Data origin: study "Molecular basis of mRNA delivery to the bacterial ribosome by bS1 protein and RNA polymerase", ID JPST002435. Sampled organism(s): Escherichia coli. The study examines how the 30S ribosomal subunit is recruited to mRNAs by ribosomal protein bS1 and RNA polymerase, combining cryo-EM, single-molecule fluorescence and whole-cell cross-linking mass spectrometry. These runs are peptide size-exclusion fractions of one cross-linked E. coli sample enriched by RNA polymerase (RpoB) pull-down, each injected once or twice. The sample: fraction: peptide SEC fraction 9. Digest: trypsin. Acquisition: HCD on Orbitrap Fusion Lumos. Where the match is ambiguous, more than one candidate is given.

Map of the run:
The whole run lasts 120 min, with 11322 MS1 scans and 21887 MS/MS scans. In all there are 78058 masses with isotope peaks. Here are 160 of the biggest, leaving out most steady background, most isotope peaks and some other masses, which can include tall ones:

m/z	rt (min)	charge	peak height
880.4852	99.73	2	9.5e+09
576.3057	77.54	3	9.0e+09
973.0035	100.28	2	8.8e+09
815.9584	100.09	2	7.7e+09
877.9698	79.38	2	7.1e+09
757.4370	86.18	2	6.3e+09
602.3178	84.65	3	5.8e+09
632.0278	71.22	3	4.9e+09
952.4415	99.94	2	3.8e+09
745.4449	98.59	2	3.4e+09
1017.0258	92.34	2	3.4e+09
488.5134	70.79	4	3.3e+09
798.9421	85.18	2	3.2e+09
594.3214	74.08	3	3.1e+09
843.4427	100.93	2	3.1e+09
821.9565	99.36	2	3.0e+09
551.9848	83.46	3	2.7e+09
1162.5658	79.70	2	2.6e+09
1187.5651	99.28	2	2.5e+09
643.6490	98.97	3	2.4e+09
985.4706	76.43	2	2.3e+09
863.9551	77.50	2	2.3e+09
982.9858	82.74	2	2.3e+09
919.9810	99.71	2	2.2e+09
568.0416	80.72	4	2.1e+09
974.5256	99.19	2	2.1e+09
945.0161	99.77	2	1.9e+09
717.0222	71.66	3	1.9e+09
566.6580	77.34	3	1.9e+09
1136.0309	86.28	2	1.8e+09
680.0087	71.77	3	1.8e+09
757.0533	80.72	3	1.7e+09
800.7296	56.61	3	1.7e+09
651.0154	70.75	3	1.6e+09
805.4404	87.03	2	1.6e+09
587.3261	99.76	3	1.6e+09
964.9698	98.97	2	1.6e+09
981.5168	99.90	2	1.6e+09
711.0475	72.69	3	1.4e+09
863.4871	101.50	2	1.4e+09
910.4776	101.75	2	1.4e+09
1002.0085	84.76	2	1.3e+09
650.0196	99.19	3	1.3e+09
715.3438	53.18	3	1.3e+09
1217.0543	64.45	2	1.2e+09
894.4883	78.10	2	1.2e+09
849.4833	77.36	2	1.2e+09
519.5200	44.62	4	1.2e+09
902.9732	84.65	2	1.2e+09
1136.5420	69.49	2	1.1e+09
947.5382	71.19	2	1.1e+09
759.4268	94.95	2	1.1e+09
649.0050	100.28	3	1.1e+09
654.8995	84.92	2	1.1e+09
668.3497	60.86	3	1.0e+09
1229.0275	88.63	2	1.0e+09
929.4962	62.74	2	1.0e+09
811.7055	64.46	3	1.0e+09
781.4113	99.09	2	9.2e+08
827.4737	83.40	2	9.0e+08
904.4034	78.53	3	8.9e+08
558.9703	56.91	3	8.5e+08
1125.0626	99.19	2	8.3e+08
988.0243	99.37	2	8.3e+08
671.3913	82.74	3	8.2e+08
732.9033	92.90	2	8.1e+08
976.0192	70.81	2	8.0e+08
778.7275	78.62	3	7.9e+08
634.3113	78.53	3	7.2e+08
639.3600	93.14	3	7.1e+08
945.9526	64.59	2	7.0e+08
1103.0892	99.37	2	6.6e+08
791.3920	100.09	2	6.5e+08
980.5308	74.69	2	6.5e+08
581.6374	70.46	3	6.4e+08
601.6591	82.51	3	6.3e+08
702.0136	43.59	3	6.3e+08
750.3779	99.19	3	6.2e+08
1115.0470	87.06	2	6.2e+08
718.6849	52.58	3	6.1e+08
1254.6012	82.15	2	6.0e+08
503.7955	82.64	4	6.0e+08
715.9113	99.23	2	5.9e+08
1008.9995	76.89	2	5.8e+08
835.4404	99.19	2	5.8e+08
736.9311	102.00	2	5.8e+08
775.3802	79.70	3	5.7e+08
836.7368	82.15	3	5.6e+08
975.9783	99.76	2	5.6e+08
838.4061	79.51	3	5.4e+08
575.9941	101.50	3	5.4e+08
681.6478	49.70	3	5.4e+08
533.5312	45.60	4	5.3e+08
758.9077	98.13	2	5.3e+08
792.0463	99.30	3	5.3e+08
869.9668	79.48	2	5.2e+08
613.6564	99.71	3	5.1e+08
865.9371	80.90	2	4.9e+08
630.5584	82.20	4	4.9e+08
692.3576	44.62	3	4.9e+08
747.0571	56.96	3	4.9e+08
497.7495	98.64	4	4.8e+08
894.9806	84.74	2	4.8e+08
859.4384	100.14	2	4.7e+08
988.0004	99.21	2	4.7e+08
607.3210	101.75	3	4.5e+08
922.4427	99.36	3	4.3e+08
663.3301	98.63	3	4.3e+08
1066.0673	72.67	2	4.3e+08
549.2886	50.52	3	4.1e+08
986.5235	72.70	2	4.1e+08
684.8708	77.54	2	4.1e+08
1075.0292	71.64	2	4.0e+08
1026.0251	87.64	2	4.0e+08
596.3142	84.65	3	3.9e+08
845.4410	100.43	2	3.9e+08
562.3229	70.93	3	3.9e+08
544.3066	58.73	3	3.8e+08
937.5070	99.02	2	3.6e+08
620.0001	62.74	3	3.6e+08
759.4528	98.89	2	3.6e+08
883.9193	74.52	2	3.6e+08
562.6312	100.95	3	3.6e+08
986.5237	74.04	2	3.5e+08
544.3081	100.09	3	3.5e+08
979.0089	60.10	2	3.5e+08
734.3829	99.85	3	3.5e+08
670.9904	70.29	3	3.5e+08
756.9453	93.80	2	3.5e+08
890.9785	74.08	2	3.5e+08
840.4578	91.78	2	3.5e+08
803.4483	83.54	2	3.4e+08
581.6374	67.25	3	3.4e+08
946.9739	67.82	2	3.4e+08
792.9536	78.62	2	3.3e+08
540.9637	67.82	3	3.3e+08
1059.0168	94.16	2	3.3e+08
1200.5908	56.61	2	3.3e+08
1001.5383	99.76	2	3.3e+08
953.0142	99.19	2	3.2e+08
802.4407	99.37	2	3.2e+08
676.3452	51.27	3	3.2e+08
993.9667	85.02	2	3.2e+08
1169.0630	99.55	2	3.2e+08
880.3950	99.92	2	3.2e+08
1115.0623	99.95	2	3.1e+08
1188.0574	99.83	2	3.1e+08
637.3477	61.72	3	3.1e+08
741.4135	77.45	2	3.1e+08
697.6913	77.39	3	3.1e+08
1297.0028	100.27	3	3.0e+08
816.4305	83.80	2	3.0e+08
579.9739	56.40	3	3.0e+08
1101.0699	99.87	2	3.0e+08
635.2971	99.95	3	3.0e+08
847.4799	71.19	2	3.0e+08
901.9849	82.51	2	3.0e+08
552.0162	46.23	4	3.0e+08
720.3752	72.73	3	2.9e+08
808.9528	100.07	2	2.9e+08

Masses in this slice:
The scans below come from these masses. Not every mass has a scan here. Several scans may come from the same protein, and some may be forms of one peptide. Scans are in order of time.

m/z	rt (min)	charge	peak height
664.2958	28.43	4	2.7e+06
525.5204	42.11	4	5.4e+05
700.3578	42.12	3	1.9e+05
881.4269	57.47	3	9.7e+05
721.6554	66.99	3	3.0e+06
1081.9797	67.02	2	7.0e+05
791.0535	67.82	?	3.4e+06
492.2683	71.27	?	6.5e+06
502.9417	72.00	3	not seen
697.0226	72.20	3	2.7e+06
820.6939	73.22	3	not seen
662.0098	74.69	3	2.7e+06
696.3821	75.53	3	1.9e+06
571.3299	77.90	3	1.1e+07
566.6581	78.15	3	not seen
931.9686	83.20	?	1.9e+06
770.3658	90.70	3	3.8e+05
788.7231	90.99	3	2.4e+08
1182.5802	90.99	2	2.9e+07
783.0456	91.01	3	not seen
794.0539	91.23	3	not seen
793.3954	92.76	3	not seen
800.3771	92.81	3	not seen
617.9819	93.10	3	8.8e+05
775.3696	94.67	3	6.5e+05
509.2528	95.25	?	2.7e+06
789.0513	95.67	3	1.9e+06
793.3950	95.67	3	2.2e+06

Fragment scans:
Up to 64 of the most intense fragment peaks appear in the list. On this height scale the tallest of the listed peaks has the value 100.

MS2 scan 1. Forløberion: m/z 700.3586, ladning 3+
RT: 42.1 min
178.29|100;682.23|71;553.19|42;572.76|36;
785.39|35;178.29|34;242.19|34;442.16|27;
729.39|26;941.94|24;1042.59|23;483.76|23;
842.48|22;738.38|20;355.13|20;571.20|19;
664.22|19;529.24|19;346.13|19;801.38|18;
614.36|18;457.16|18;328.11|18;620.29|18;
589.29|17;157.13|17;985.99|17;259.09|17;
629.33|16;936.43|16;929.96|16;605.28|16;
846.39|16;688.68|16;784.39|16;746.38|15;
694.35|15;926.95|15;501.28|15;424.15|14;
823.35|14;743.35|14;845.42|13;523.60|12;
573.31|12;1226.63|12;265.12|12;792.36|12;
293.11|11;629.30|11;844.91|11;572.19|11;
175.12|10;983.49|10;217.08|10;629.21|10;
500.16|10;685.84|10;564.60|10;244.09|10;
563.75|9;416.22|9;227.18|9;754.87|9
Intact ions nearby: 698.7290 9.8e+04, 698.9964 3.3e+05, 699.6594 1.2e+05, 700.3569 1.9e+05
Peaks accounted for: 175.12 (y1); 501.28 (y4); 614.36 (y5); 729.39 (y6); 842.48 (y7); 1042.59 (y9); 985.99 (y18^2); 792.36 (b8); 529.24 (b10^2); 572.76 (b11^2); 685.84 (b13^2); 743.35 (b14^2); 563.75 (b11-H2O^2); 620.29 (b12-H2O^2); 694.35 (parent-H2O^3); 244.09 (internal-GDA)
Leading candidate: KGDAAEGYHQSLIDITPQR
Reliability: almost certain
Alternatives: none found
Protein: Lipopolysaccharide heptosyltransferase 2 (waaF, P37692)

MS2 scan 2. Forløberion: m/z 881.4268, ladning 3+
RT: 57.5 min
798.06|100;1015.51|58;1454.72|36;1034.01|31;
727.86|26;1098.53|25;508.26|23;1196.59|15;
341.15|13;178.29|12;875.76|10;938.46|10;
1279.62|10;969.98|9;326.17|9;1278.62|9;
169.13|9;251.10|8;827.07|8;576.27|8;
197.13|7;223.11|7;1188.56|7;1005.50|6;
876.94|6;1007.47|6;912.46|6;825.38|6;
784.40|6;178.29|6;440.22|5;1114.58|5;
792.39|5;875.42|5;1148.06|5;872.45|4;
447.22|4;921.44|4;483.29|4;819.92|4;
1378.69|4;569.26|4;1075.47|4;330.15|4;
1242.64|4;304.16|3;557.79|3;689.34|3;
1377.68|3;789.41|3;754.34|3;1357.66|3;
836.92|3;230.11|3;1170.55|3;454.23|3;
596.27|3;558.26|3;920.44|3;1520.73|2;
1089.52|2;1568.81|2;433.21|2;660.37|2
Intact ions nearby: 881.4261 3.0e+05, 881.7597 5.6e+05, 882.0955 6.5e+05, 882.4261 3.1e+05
Peaks accounted for: 304.16 (y2); 433.21 (y3); 660.37 (y5); 789.41 (y6); 1015.51 (y8); 508.26 (y8^2); 1114.58 (y9); 557.79 (y9^2); 1242.64 (y10); 1357.66 (y11); 1454.72 (y12); 727.86 (y12^2); 784.40 (y13^2); 819.92 (y14^2); 876.94 (y15^2); 912.46 (y16^2); 969.98 (y17^2); 1005.50 (y18^2); 1034.01 (y19^2); 1098.53 (y20^2); 1148.06 (y21^2); 1196.59 (y22^2); 798.06 (y22^3); 827.07 (y23^3); 251.10 (b2); 447.22 (b4); 576.27 (b5); 1075.47 (b11); 1188.56 (b12); 1089.52 (y20-H2O^2); 330.15 (b3-H2O); 558.26 (b5-H2O); 1170.55 (b12-H2O); 223.11 (a2); 875.42 (parent-H2O^3); 875.76 (parent-NH3^3); 169.13 (internal-PV-CO); 197.13 (internal-PV); 326.17 (internal-PVE); 341.15 (internal-PDQ); 440.22 (internal-PDQV); 454.23 (internal-LPDQ); 569.26 (internal-PVEGAD)
Leading candidate: YSPVEGADANALPDQVPEEVKEER
Reliability: almost certain
Alternatives: none found
Protein: Ribosomal protein uS12 methylthiotransferase RimO (rimO, P0AEI5)

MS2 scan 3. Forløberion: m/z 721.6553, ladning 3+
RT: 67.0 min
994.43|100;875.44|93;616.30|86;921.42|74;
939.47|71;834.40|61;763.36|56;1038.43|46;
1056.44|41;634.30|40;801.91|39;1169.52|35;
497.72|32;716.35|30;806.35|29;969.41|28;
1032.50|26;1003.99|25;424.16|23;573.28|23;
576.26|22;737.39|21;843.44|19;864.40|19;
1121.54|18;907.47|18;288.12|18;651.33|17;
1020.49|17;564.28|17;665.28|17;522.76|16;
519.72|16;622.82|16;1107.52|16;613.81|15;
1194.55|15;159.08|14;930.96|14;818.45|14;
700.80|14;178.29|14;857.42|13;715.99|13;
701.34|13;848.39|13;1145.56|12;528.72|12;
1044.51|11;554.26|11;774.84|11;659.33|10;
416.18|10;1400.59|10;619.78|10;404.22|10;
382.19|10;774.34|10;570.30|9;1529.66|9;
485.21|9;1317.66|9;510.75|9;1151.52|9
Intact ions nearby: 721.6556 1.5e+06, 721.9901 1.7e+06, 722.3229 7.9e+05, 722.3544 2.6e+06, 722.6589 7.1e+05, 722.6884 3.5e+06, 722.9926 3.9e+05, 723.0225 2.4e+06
Peaks accounted for: 404.22 (y4); 616.30 (y6); 763.36 (y7); 382.19 (y7^2); 834.40 (y8); 994.43 (y9); 497.72 (y9^2); 1107.52 (y10); 554.26 (y10^2); 1194.55 (y11); 1529.66 (y14); 424.16 (b4); 634.30 (b6); 806.35 (b8); 969.41 (b9); 485.21 (b9^2); 1056.44 (b10); 528.72 (b10^2); 1169.52 (b11); 665.28 (b12^2); 1400.59 (b13); 700.80 (b13^2); 774.34 (b14^2); 1038.43 (b10-H2O); 519.72 (b10-H2O^2); 1151.52 (b11-H2O); 576.26 (b11-H2O^2); 715.99 (parent-NH3^3); 774.84 (b14^2 13C)
Leading candidate: HGDNPLN(deam)GYSIC(cam)AFPDAADK
Reliability: highly likely
Alternatives: none found
Protein: Protein/nucleic acid deglycase HchA (hchA, Q8XB78)

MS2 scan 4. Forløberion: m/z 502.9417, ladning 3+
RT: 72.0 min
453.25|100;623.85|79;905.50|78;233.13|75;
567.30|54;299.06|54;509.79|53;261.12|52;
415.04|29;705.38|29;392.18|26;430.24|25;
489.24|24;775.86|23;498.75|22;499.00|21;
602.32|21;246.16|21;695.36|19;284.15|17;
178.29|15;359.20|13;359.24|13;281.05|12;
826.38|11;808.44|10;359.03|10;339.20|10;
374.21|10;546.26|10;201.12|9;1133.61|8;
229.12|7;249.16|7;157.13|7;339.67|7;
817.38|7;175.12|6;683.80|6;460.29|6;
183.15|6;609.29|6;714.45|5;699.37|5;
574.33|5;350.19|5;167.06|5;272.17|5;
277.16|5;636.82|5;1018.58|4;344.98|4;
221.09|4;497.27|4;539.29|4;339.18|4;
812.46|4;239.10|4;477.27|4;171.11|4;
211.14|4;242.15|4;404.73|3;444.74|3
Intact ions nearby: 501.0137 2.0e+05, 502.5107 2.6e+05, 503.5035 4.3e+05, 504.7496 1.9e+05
Peaks accounted for: 175.12 (y1); 272.17 (y2); 359.20 (y3); 430.24 (y4); 567.30 (y5); 284.15 (y5^2); 695.36 (y6); 808.44 (y7); 404.73 (y7^2); 905.50 (y8); 453.25 (y8^2); 1018.58 (y9); 509.79 (y9^2); 1133.61 (y10); 623.85 (y11^2); 705.38 (y12^2); 261.12 (b2); 374.21 (b3); 489.24 (b4); 602.32 (b5); 699.37 (b6); 812.46 (b7); 539.29 (b9^2); 339.18 (y6-H2O^2); 339.67 (y6-NH3^2); 444.74 (y8-NH3^2); 233.13 (a2); 574.33 (a5); 497.27 (parent-NH3^3); 183.15 (internal-IP-CO); 201.12 (internal-LD-CO); 211.14 (internal-IP); 229.12 (internal-LD); 242.15 (internal-LQ); 249.16 (internal-YL-CO); 277.16 (internal-YL); 339.20 (internal-PLQ); 392.18 (internal-YLD)
Leading candidate: PYLDIPLQHASPR
Reliability: almost certain
Alternatives: none found
Protein: Ribosomal protein uS12 methylthiotransferase RimO (rimO, P0AEI5)

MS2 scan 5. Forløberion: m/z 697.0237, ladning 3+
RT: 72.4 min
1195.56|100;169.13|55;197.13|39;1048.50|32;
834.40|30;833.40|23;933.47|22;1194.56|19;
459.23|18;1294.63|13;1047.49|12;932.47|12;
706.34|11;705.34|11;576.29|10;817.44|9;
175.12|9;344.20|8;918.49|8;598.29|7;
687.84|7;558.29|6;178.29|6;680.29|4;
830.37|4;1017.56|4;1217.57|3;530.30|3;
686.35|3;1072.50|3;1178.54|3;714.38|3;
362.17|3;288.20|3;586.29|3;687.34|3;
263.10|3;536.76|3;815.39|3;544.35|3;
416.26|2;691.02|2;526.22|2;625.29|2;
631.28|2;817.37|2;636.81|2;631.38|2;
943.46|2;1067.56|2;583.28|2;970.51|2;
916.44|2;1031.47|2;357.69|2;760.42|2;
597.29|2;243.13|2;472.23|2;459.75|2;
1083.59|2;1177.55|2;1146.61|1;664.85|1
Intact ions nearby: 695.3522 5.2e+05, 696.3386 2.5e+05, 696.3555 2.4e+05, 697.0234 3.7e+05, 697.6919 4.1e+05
Peaks accounted for: 544.35 (y6); 631.38 (y7); 760.42 (y8); 817.44 (y9); 918.49 (y10); 459.75 (y10^2); 1017.56 (y11); 1146.61 (y12); 631.28 (b5); 830.37 (b7); 943.46 (b8); 1072.50 (b9); 970.51 (y19-H2O^2); 691.02 (parent-H2O^3)
Leading candidate: MQEEIAQLEVTGESGAGLVK
Reliability: highly likely
Alternatives: none found
Protein: Nucleoid-associated protein YbaB (ybaB, P0A8B7)

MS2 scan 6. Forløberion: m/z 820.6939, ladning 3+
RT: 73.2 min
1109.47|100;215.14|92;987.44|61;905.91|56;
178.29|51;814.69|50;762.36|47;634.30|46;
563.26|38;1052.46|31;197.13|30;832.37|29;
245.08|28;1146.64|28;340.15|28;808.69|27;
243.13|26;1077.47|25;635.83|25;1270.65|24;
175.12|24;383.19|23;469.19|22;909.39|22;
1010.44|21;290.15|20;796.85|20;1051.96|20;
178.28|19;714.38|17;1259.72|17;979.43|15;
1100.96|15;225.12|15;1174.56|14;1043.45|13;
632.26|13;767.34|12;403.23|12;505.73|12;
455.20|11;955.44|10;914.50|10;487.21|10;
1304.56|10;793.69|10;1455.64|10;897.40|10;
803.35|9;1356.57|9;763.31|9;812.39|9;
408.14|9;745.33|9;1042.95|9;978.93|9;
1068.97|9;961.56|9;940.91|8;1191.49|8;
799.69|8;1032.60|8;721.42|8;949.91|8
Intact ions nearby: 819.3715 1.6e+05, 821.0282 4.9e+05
Peaks accounted for: 175.12 (y1); 290.15 (y2); 403.23 (y3); 563.26 (y4); 634.30 (y5); 762.36 (y6); 909.39 (y7); 455.20 (y7^2); 1010.44 (y8); 505.73 (y8^2); 1356.57 (y10); 1455.64 (y11); 796.85 (y12^2); 832.37 (y13^2); 905.91 (y14^2); 987.44 (y15^2); 1051.96 (y16^2); 1109.47 (y17^2); 243.13 (b2); 487.21 (b4); 745.33 (y6-NH3); 897.40 (y14-NH3^2); 955.44 (y15-CH4SO^2); 978.93 (y15-NH3^2); 1042.95 (y16-H2O^2); 1043.45 (y16-NH3^2); 1077.47 (y17-CH4SO^2); 1100.96 (y17-NH3^2); 225.12 (b2-H2O); 340.15 (b3-H2O); 469.19 (b4-H2O); 632.26 (b5-H2O); 1304.56 (b10-H2O); 767.34 (b12-H2O^2); 215.14 (a2); 814.69 (parent-H2O^3); 245.08 (internal-DE); 408.14 (internal-DEY); 979.43 (y15-NH3^2 13C); 1052.46 (y16^2 13C)
Leading candidate: EIDEYFAHVW(diox)QTM(ox)QAC(cam)IDR
Reliability: highly likely
Alternatives: none found
Protein: L-serine dehydratase 1 (sdaA, P16095)

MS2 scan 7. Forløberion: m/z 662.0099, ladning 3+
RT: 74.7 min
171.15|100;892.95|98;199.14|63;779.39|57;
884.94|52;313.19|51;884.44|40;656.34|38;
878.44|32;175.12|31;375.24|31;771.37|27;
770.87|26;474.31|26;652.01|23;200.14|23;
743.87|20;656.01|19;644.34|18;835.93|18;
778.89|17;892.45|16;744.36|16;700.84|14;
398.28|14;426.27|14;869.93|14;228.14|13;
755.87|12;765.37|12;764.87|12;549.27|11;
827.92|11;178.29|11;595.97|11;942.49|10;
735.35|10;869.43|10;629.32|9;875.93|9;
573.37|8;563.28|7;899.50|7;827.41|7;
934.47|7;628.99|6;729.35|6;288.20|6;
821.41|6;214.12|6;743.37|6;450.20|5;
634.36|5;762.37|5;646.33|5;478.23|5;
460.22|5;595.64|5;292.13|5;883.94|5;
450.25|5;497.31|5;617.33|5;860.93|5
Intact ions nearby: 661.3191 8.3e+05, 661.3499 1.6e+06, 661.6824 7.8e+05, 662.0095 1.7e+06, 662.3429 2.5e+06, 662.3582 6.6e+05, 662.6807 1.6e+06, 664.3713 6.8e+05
Peaks accounted for: no ion series assigned
Leading candidate: unknown

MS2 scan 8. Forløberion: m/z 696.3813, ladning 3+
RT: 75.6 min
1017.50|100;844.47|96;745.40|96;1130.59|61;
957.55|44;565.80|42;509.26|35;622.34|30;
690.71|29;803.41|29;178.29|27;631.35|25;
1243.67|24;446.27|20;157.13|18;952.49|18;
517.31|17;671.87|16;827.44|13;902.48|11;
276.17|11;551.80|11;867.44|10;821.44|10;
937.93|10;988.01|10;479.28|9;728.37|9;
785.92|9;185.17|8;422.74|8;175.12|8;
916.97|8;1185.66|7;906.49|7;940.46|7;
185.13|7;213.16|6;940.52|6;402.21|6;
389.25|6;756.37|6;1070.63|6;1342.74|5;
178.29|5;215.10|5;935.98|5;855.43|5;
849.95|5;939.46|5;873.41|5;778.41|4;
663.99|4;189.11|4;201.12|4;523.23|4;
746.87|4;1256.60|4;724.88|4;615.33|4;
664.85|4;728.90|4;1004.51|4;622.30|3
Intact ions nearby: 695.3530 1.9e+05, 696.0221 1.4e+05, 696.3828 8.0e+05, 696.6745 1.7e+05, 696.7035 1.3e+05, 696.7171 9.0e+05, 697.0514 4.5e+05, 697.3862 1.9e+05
Peaks accounted for: 175.12 (y1); 276.17 (y2); 389.25 (y3); 446.27 (y4); 517.31 (y5); 631.35 (y6); 745.40 (y7); 844.47 (y8); 422.74 (y8^2); 957.55 (y9); 479.28 (y9^2); 1070.63 (y10); 1185.66 (y11); 803.41 (b7); 402.21 (b7^2); 902.48 (b8); 1017.50 (b9); 509.26 (b9^2); 1130.59 (b10); 565.80 (b10^2); 1243.67 (b11); 622.34 (b11^2); 1342.74 (b12); 671.87 (b12^2); 728.90 (b13^2); 785.92 (b14^2); 821.44 (b15^2); 849.95 (b16^2); 906.49 (b17^2); 728.37 (y7-NH3); 827.44 (y8-NH3); 940.52 (y9-NH3); 690.71 (parent-NH3^3); 185.17 (internal-LV-CO); 213.16 (internal-LV); 215.10 (internal-VD)
Leading candidate: IRAEFGEVDILVNNAGITR
Reliability: almost certain
Alternatives: none found
Protein: 3-oxoacyl-[acyl-carrier-protein] reductase FabG (fabG, P0AEK2)

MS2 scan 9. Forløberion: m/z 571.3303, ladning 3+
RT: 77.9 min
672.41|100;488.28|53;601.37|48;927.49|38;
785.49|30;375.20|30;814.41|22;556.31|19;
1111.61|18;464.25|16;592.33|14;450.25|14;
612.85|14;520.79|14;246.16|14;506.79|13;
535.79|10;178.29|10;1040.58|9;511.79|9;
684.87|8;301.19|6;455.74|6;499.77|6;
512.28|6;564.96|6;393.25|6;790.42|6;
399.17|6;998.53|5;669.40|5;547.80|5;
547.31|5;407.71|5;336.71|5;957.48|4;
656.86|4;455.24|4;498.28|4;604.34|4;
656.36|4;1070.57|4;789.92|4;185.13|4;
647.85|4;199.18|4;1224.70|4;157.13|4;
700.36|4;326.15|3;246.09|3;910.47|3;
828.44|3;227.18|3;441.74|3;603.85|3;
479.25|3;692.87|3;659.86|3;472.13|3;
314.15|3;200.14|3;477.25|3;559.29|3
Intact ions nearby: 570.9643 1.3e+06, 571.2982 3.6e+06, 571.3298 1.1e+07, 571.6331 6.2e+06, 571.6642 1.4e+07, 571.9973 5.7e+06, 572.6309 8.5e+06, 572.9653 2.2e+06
Peaks accounted for: 246.16 (y2); 375.20 (y3); 488.28 (y4); 601.37 (y5); 301.19 (y5^2); 672.41 (y6); 336.71 (y6^2); 785.49 (y7); 393.25 (y7^2); 700.36 (b7); 814.41 (b8); 407.71 (b8^2); 927.49 (b9); 464.25 (b9^2); 1040.58 (b10); 520.79 (b10^2); 1111.61 (b11); 556.31 (b11^2); 1224.70 (b12); 612.85 (b12^2); 669.40 (b13^2); 910.47 (b9-NH3); 455.24 (b9-H2O^2); 455.74 (b9-NH3^2); 511.79 (b10-H2O^2); 512.28 (b10-NH3^2); 547.31 (b11-H2O^2); 547.80 (b11-NH3^2); 603.85 (b12-H2O^2); 604.34 (b12-NH3^2); 157.13 (internal-LA-CO); 185.13 (internal-LA); 199.18 (internal-LL-CO); 227.18 (internal-LL)
Leading candidate: LKGNTGENLLALLEGR(me)
Reliability: about even
Alternatives: LKGNTGENLLALLE(me)GR [less likely]
Protein: Small ribosomal subunit protein uS4 (rpsD, P0A7W0)

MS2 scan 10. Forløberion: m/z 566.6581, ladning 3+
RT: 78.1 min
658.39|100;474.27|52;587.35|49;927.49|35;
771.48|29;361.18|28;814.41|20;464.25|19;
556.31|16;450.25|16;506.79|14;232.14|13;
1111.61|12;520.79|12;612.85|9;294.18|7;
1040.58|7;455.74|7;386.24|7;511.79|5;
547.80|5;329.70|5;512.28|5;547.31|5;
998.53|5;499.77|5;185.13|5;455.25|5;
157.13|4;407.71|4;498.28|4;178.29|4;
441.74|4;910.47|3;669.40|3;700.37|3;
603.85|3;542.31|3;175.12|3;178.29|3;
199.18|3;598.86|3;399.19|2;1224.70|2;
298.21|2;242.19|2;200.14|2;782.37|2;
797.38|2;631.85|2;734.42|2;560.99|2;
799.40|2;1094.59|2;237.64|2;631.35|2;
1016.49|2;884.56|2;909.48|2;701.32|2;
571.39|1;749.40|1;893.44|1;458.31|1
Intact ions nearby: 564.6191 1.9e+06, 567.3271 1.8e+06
Peaks accounted for: 175.12 (y1); 232.14 (y2); 361.18 (y3); 474.27 (y4); 237.64 (y4^2); 587.35 (y5); 294.18 (y5^2); 658.39 (y6); 329.70 (y6^2); 771.48 (y7); 386.24 (y7^2); 884.56 (y8); 242.19 (b2); 700.37 (b7); 814.41 (b8); 407.71 (b8^2); 927.49 (b9); 464.25 (b9^2); 1040.58 (b10); 520.79 (b10^2); 1111.61 (b11); 556.31 (b11^2); 1224.70 (b12); 612.85 (b12^2); 669.40 (b13^2); 797.38 (b8-NH3); 399.19 (b8-NH3^2); 909.48 (b9-H2O); 910.47 (b9-NH3); 455.25 (b9-H2O^2); 455.74 (b9-NH3^2); 511.79 (b10-H2O^2); 512.28 (b10-NH3^2); 1094.59 (b11-NH3); 547.31 (b11-H2O^2); 547.80 (b11-NH3^2); 603.85 (b12-H2O^2); 560.99 (parent-NH3^3); 157.13 (internal-LA-CO); 185.13 (internal-LA); 298.21 (internal-LLA)
Leading candidate: LKGNTGENLLALLEGR
Reliability: almost certain
Alternatives: none found
Protein: Small ribosomal subunit protein uS4 (rpsD, P0A7W0)

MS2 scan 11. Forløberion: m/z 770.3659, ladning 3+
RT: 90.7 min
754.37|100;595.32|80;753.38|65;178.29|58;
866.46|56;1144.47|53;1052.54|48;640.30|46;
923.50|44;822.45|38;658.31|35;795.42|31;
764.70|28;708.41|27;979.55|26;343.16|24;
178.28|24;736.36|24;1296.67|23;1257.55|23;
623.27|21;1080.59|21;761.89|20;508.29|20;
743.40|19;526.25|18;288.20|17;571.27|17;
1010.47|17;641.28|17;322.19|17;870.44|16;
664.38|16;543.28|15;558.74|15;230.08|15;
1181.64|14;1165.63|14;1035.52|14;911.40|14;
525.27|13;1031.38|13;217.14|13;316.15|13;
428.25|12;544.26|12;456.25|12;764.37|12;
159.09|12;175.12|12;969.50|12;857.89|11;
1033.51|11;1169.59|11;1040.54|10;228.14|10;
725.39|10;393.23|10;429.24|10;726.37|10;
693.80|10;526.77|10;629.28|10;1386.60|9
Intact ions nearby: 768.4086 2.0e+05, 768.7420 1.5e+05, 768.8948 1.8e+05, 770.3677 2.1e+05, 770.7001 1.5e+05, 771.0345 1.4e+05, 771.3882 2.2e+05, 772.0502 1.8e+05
Peaks accounted for: 175.12 (y1); 322.19 (y2); 508.29 (y4); 595.32 (y5); 708.41 (y6); 822.45 (y7); 923.50 (y8); 1052.54 (y9); 526.77 (y9^2); 1165.63 (y10); 1031.38 (b8); 1144.47 (b9); 1257.55 (b10); 629.28 (b10^2); 1386.60 (b11); 693.80 (b11^2); 857.89 (b14^2); 1035.52 (y9-NH3); 764.37 (parent-H2O^3); 764.70 (parent-NH3^3); 159.09 (imm(W))
Leading candidate: MKDEEWN(-nh3)DIIETNLSSVFR
Reliability: more likely than not
Alternatives: none found
Protein: 3-oxoacyl-[acyl-carrier-protein] reductase FabG (fabG, P0AEK2), if the peptide is right

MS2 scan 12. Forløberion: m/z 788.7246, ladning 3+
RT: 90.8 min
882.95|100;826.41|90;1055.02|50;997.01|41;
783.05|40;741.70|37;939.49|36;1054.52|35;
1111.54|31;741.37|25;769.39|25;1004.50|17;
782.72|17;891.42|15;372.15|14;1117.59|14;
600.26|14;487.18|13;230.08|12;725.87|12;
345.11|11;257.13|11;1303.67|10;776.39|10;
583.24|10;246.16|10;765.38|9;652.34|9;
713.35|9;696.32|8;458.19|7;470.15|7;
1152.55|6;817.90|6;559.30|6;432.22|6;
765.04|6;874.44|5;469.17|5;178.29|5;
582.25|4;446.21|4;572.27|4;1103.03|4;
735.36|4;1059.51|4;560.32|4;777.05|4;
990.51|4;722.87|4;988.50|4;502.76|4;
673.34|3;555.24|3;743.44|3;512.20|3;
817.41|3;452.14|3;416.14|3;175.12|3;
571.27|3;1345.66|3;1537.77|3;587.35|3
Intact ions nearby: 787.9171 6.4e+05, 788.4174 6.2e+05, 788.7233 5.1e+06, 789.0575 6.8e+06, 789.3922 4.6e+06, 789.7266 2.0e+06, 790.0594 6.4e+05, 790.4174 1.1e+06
Peaks accounted for: 175.12 (y1); 246.16 (y2); 432.22 (y4); 560.32 (y5); 776.39 (y7); 891.42 (y8); 446.21 (y8^2); 1004.50 (y9); 502.76 (y9^2); 1117.59 (y10); 559.30 (y10^2); 1303.67 (y11); 652.34 (y11^2); 725.87 (y12^2); 1537.77 (y13); 769.39 (y13^2); 826.41 (y14^2); 882.95 (y15^2); 939.49 (y16^2); 997.01 (y17^2); 1054.52 (y18^2); 1111.54 (y19^2); 741.37 (y19^3); 765.04 (y20^3); 257.13 (b3); 372.15 (b4); 487.18 (b5); 600.26 (b6); 713.35 (b7); 817.41 (y14-H2O^2); 817.90 (y14-NH3^2); 874.44 (y15-NH3^2); 988.50 (y17-NH3^2); 1103.03 (y19-NH3^2); 469.17 (b5-H2O); 470.15 (b5-NH3); 582.25 (b6-H2O); 583.24 (b6-NH3); 696.32 (b7-NH3); 572.27 (a6); 782.72 (parent-H2O^3); 783.05 (parent-NH3^3); 230.08 (internal-ND); 345.11 (internal-NDD); 416.14 (internal-ANDD); 458.19 (internal-NDDL); 741.70 (y19^3 13C); 765.38 (y20^3 13C); 1055.02 (y18^2 13C)
Leading candidate: AANDDLLNSFWLLDSEKGEAR
Reliability: almost certain
Alternatives: none found
Protein: Autonomous glycyl radical cofactor (grcA, P68067)

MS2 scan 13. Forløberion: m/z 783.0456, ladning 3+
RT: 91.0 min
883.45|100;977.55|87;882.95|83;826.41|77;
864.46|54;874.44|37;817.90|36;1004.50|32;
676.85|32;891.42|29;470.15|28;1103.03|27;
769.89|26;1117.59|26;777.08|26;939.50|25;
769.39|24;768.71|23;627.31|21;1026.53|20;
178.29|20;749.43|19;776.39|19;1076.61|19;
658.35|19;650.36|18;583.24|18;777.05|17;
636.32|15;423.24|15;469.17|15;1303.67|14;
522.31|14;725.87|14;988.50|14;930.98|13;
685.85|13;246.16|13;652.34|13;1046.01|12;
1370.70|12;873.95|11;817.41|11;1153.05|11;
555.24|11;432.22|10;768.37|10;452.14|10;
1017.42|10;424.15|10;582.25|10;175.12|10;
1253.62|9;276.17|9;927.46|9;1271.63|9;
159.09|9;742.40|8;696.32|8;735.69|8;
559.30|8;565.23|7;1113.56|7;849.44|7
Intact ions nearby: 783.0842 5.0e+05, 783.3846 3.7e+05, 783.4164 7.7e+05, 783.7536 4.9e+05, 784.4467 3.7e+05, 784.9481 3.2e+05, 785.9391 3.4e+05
Peaks accounted for: no ion series assigned
Leading candidate: none found

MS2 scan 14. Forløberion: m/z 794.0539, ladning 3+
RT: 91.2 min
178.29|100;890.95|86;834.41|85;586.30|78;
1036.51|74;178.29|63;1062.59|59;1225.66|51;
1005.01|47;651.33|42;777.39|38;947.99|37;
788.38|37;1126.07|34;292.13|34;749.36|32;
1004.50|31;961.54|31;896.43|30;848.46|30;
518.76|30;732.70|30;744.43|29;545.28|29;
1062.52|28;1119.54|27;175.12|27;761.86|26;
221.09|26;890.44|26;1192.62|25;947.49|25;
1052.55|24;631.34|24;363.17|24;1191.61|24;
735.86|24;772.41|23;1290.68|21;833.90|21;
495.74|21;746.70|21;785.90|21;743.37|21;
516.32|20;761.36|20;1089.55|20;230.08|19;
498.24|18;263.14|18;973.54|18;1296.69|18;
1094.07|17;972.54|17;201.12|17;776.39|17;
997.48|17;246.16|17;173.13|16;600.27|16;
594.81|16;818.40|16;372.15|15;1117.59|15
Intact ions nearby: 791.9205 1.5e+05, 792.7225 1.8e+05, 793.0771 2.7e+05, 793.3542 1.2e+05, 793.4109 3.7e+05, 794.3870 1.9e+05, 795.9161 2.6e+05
Compared with scan 12, the neutral mass is about 15.99 Da heavier. Shared peaks include that scan's b4, b6, y1, y2, y7, y9 and y10. Moved by the same mass, divided by the ion's charge: scan 12's y13^2 to 777.39, y14^2 to 834.41, y15^2 to 890.95, y16^2 to 947.49, y17^2 to 1005.01.
Peaks accounted for: 175.12 (y1); 246.16 (y2); 776.39 (y7); 1004.50 (y9); 1117.59 (y10); 777.39 (y13^2); 834.41 (y14^2); 890.95 (y15^2); 947.49 (y16^2); 1005.01 (y17^2); 1062.52 (y18^2); 1119.54 (y19^2); 746.70 (y19^3); 372.15 (b4); 600.27 (b6); 651.33 (y11-H2O^2); 788.38 (parent-NH3^3); 947.99 (y16^2 13C)
Leading candidate: AANDDLLNSFW(ox)LLDSEKGEAR
Reliability: more likely than not
Alternatives: none found
Protein: Autonomous glycyl radical cofactor (grcA, P68067), if the peptide is right

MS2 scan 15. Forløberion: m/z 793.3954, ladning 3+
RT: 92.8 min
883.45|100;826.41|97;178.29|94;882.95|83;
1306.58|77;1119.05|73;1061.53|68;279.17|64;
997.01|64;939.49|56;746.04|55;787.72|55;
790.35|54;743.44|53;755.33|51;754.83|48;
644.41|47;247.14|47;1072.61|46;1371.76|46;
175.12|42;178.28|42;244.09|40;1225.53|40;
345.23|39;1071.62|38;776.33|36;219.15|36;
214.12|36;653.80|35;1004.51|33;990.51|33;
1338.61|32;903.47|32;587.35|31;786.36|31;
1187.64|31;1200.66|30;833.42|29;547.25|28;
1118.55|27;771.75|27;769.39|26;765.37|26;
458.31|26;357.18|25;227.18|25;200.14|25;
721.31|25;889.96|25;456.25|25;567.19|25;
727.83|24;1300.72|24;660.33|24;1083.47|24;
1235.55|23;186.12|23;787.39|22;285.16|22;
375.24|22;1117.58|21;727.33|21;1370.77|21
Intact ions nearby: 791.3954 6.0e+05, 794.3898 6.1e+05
Peaks accounted for: no ion series assigned
Leading candidate: no peptide assigned

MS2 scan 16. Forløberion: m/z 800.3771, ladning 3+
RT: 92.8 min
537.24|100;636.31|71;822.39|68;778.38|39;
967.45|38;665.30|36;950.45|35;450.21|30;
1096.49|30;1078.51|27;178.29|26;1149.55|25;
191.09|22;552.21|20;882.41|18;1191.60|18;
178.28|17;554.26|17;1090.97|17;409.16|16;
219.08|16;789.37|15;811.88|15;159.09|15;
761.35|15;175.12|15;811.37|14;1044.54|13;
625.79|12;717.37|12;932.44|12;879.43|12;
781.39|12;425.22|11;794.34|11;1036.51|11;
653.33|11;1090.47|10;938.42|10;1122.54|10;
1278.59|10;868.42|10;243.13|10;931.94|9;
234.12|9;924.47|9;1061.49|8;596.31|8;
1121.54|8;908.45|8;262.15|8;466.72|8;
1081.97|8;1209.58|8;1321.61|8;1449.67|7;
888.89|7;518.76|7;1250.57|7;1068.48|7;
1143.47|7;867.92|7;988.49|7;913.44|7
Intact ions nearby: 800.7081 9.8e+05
Peaks accounted for: no ion series assigned
Leading candidate: no confident match

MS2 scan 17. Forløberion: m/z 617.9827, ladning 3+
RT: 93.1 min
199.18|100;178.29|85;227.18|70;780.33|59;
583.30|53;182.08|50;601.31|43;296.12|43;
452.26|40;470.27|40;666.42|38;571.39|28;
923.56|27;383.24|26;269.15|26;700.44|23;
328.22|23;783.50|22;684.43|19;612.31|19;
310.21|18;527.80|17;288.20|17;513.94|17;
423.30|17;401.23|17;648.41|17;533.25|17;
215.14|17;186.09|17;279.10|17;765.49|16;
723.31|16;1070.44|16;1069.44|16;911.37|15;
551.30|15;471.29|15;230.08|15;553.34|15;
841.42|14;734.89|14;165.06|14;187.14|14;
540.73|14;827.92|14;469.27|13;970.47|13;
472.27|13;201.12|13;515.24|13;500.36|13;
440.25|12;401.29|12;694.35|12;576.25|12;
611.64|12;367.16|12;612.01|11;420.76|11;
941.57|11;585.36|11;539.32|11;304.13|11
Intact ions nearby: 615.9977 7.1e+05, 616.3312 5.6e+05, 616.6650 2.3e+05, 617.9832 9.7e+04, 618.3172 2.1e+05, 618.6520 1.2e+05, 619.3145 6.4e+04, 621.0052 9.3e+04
Peaks accounted for: 182.08 (y1); 296.12 (y2); 367.16 (y3); 723.31 (y7); 780.33 (y8); 911.37 (y9); 1069.44 (y11); 227.18 (b2); 328.22 (b3); 585.36 (b6); 684.43 (b7); 783.50 (b8); 941.57 (b10); 279.10 (y2-NH3); 310.21 (b3-H2O); 423.30 (b4-H2O); 666.42 (b7-H2O); 765.49 (b8-H2O); 923.56 (b10-H2O); 199.18 (a2); 612.31 (parent-NH3^3); 186.09 (internal-GQ); 187.14 (internal-IT-CO); 215.14 (internal-IT); 1070.44 (y11 13C)
Leading candidate: IITIGSVVGTMGNGGQANY
Reliability: almost certain
Alternatives: none found
Protein: 3-oxoacyl-[acyl-carrier-protein] reductase FabG (fabG, P0AEK2)

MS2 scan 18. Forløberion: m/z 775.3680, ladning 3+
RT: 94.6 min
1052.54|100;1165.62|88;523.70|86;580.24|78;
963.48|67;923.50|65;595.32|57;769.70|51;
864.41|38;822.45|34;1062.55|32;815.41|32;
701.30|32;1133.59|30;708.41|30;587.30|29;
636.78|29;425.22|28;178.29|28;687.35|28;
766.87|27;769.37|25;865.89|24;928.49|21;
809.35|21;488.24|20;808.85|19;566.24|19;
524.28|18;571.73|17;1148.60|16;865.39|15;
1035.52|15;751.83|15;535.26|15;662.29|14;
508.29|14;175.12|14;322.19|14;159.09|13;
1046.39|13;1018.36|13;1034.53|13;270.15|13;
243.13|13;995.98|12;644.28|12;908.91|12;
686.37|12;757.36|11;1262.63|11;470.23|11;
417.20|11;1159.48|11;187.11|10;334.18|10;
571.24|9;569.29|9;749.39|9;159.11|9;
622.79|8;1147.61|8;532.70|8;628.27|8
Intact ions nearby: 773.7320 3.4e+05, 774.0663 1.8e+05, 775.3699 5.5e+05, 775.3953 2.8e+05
Peaks accounted for: 175.12 (y1); 322.19 (y2); 508.29 (y4); 595.32 (y5); 708.41 (y6); 822.45 (y7); 923.50 (y8); 1052.54 (y9); 1165.62 (y10); 1046.39 (b8); 523.70 (b8^2); 1159.48 (b9); 580.24 (b9^2); 636.78 (b10^2); 701.30 (b11^2); 751.83 (b12^2); 808.85 (b13^2); 865.39 (b14^2); 908.91 (b15^2); 1034.53 (y9-H2O); 1035.52 (y9-NH3); 1147.61 (y10-H2O); 1148.60 (y10-NH3); 571.24 (b9-H2O^2); 571.73 (b9-NH3^2); 628.27 (b10-NH3^2); 769.37 (parent-H2O^3); 769.70 (parent-NH3^3); 159.11 (internal-SV-CO); 187.11 (internal-SV); 243.13 (internal-IE); 334.18 (internal-SVF); 159.09 (imm(W)); 809.35 (b13^2 13C); 865.89 (b14^2 13C)
Leading candidate: M(ox)KDEEWND(-h2o)IIETNLSSVFR
Reliability: less likely
Alternatives: M(ox)KD(-h2o)EEWNDIIETNLSSVFR [less likely]; M(ox)KDEE(-h2o)WNDIIETNLSSVFR [less likely]; M(ox)KDE(-h2o)EWNDIIETNLSSVFR [less likely]
Protein: 3-oxoacyl-[acyl-carrier-protein] reductase FabG (fabG, P0AEK2)

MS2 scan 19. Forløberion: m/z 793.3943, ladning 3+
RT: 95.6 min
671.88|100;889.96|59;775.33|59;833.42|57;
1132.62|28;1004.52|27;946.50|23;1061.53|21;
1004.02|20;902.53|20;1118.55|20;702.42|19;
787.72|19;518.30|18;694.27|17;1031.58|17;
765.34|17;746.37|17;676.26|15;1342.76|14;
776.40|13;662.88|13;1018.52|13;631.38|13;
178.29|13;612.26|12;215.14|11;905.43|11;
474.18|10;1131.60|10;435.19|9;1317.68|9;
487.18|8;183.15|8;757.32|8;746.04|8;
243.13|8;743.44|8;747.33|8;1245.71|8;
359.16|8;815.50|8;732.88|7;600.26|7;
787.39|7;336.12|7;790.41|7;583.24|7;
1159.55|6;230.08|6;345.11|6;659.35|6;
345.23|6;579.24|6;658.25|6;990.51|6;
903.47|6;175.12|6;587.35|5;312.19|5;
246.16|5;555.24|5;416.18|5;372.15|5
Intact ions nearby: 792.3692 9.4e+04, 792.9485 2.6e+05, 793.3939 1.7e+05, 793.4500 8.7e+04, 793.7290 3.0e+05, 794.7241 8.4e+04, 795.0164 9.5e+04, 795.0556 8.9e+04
Peaks accounted for: 175.12 (y1); 246.16 (y2); 790.41 (y7); 905.43 (y8); 1018.52 (y9); 1131.60 (y10); 1317.68 (y11); 659.35 (y11^2); 732.88 (y12^2); 776.40 (y13^2); 833.42 (y14^2); 889.96 (y15^2); 946.50 (y16^2); 1004.02 (y17^2); 1061.53 (y18^2); 1118.55 (y19^2); 746.04 (y19^3); 372.15 (b4); 487.18 (b5); 600.26 (b6); 583.24 (b6-NH3); 787.39 (parent-H2O^3); 787.72 (parent-NH3^3); 345.11 (internal-NDD); 746.37 (y19^3 13C); 1004.52 (y17^2 13C)
Leading candidate: AANDDLLNSFWLLDSE(me)KGEAR
Reliability: about even
Alternatives: AANDDLLNSFWLLDSEKGE(me)AR [about even]; AANDDLLNSFWLLDSEK(me)GEAR [less likely]
Protein: Autonomous glycyl radical cofactor (grcA, P68067)

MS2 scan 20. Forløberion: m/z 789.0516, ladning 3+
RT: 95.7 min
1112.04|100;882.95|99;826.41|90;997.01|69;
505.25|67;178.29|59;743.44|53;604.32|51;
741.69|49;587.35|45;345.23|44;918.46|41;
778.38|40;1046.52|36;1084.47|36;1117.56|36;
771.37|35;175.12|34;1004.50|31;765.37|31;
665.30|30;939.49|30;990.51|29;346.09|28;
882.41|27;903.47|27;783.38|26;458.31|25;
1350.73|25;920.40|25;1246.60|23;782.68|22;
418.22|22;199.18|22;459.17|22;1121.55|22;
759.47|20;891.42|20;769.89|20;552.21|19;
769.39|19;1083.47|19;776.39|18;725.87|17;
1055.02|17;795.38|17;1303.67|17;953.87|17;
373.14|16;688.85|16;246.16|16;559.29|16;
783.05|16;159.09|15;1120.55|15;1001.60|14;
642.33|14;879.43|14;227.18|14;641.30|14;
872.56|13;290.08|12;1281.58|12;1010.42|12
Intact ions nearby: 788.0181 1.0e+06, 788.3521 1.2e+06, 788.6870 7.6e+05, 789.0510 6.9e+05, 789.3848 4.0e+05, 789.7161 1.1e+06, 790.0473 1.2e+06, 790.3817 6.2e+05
Compared with scan 12, the neutral mass is about 0.98 Da heavier. Recurring here: scan 12's y9, y11, y12^2, y13^2, y14^2, y15^2, y16^2 and y17^2. Shifted by that mass, divided by the ion's charge: scan 12's b4 to 373.14, y19^2 to 1112.04, y19^3 to 741.69, y20^3 to 765.37.
Peaks accounted for: 175.12 (y1); 246.16 (y2); 776.39 (y7); 891.42 (y8); 1004.50 (y9); 1303.67 (y11); 725.87 (y12^2); 769.39 (y13^2); 826.41 (y14^2); 882.95 (y15^2); 939.49 (y16^2); 997.01 (y17^2); 1112.04 (y19^2); 741.69 (y19^3); 765.37 (y20^3); 373.14 (b4); 783.05 (parent-H2O^3); 783.38 (parent-NH3^3); 346.09 (internal-N(deam)DD); 459.17 (internal-N(deam)DDL); 159.09 (imm(W)); 769.89 (y13^2 13C)
Leading candidate: AAN(deam)DDLLNSFWLLDSEKGEAR
Reliability: highly likely
Alternatives: none found
Protein: Autonomous glycyl radical cofactor (grcA, P68067)

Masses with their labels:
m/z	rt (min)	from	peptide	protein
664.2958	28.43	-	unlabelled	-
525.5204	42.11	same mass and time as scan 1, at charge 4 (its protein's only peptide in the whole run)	KGDAAEGYHQSLIDITPQR	waaF (rests on one peptide)
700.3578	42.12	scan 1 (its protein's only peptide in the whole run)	KGDAAEGYHQSLIDITPQR	waaF (rests on one peptide)
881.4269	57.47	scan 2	YSPVEGADANALPDQVPEEVKEER	rimO
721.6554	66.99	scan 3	HGDNPLN(deam)GYSIC(cam)AFPDAADK	hchA
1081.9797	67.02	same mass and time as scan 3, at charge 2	HGDNPLN(deam)GYSIC(cam)AFPDAADK	hchA
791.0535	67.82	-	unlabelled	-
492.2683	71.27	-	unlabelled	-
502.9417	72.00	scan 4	PYLDIPLQHASPR	rimO
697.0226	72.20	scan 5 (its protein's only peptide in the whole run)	MQEEIAQLEVTGESGAGLVK	ybaB (rests on one peptide)
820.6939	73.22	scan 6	EIDEYFAHVW(diox)QTM(ox)QAC(cam)IDR	sdaA
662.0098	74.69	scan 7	unlabelled	-
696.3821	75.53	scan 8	IRAEFGEVDILVNNAGITR	fabG
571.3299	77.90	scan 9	LKGNTGENLLALLEGR(me) (site uncertain)	rpsD
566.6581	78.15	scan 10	LKGNTGENLLALLEGR	rpsD
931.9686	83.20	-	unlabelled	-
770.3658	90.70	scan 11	MKDEEWN(-nh3)DIIETNLSSVFR (uncertain)	fabG, if the peptide is right
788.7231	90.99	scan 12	AANDDLLNSFWLLDSEKGEAR	grcA
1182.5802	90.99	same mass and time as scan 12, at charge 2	AANDDLLNSFWLLDSEKGEAR	grcA
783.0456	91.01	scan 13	unlabelled	-
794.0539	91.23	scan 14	AANDDLLNSFW(ox)LLDSEKGEAR (uncertain)	grcA, if the peptide is right
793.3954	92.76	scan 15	unlabelled	-
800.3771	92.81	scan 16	unlabelled	-
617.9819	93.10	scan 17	IITIGSVVGTMGNGGQANY	fabG
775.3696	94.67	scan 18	M(ox)KDEEWND(-h2o)IIETNLSSVFR (site uncertain)	fabG
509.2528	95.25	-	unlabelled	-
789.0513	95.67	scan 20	AAN(deam)DDLLNSFWLLDSEKGEAR	grcA
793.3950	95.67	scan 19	AANDDLLNSFWLLDSE(me)KGEAR (site uncertain)	grcA

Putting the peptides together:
- Scans 2 and 4: 2 peptides of Ribosomal protein uS12 methylthiotransferase RimO (rimO, P0AEI5). These scans cover residues 258-270 and 336-359 of its 441 residues.
- Scans 8, 17 and 18: 3 peptides of 3-oxoacyl-[acyl-carrier-protein] reductase FabG (fabG, P0AEK2). These scans cover residues 73-91, 98-116 and 133-151 of its 244 residues. Scan 11 may belong here too.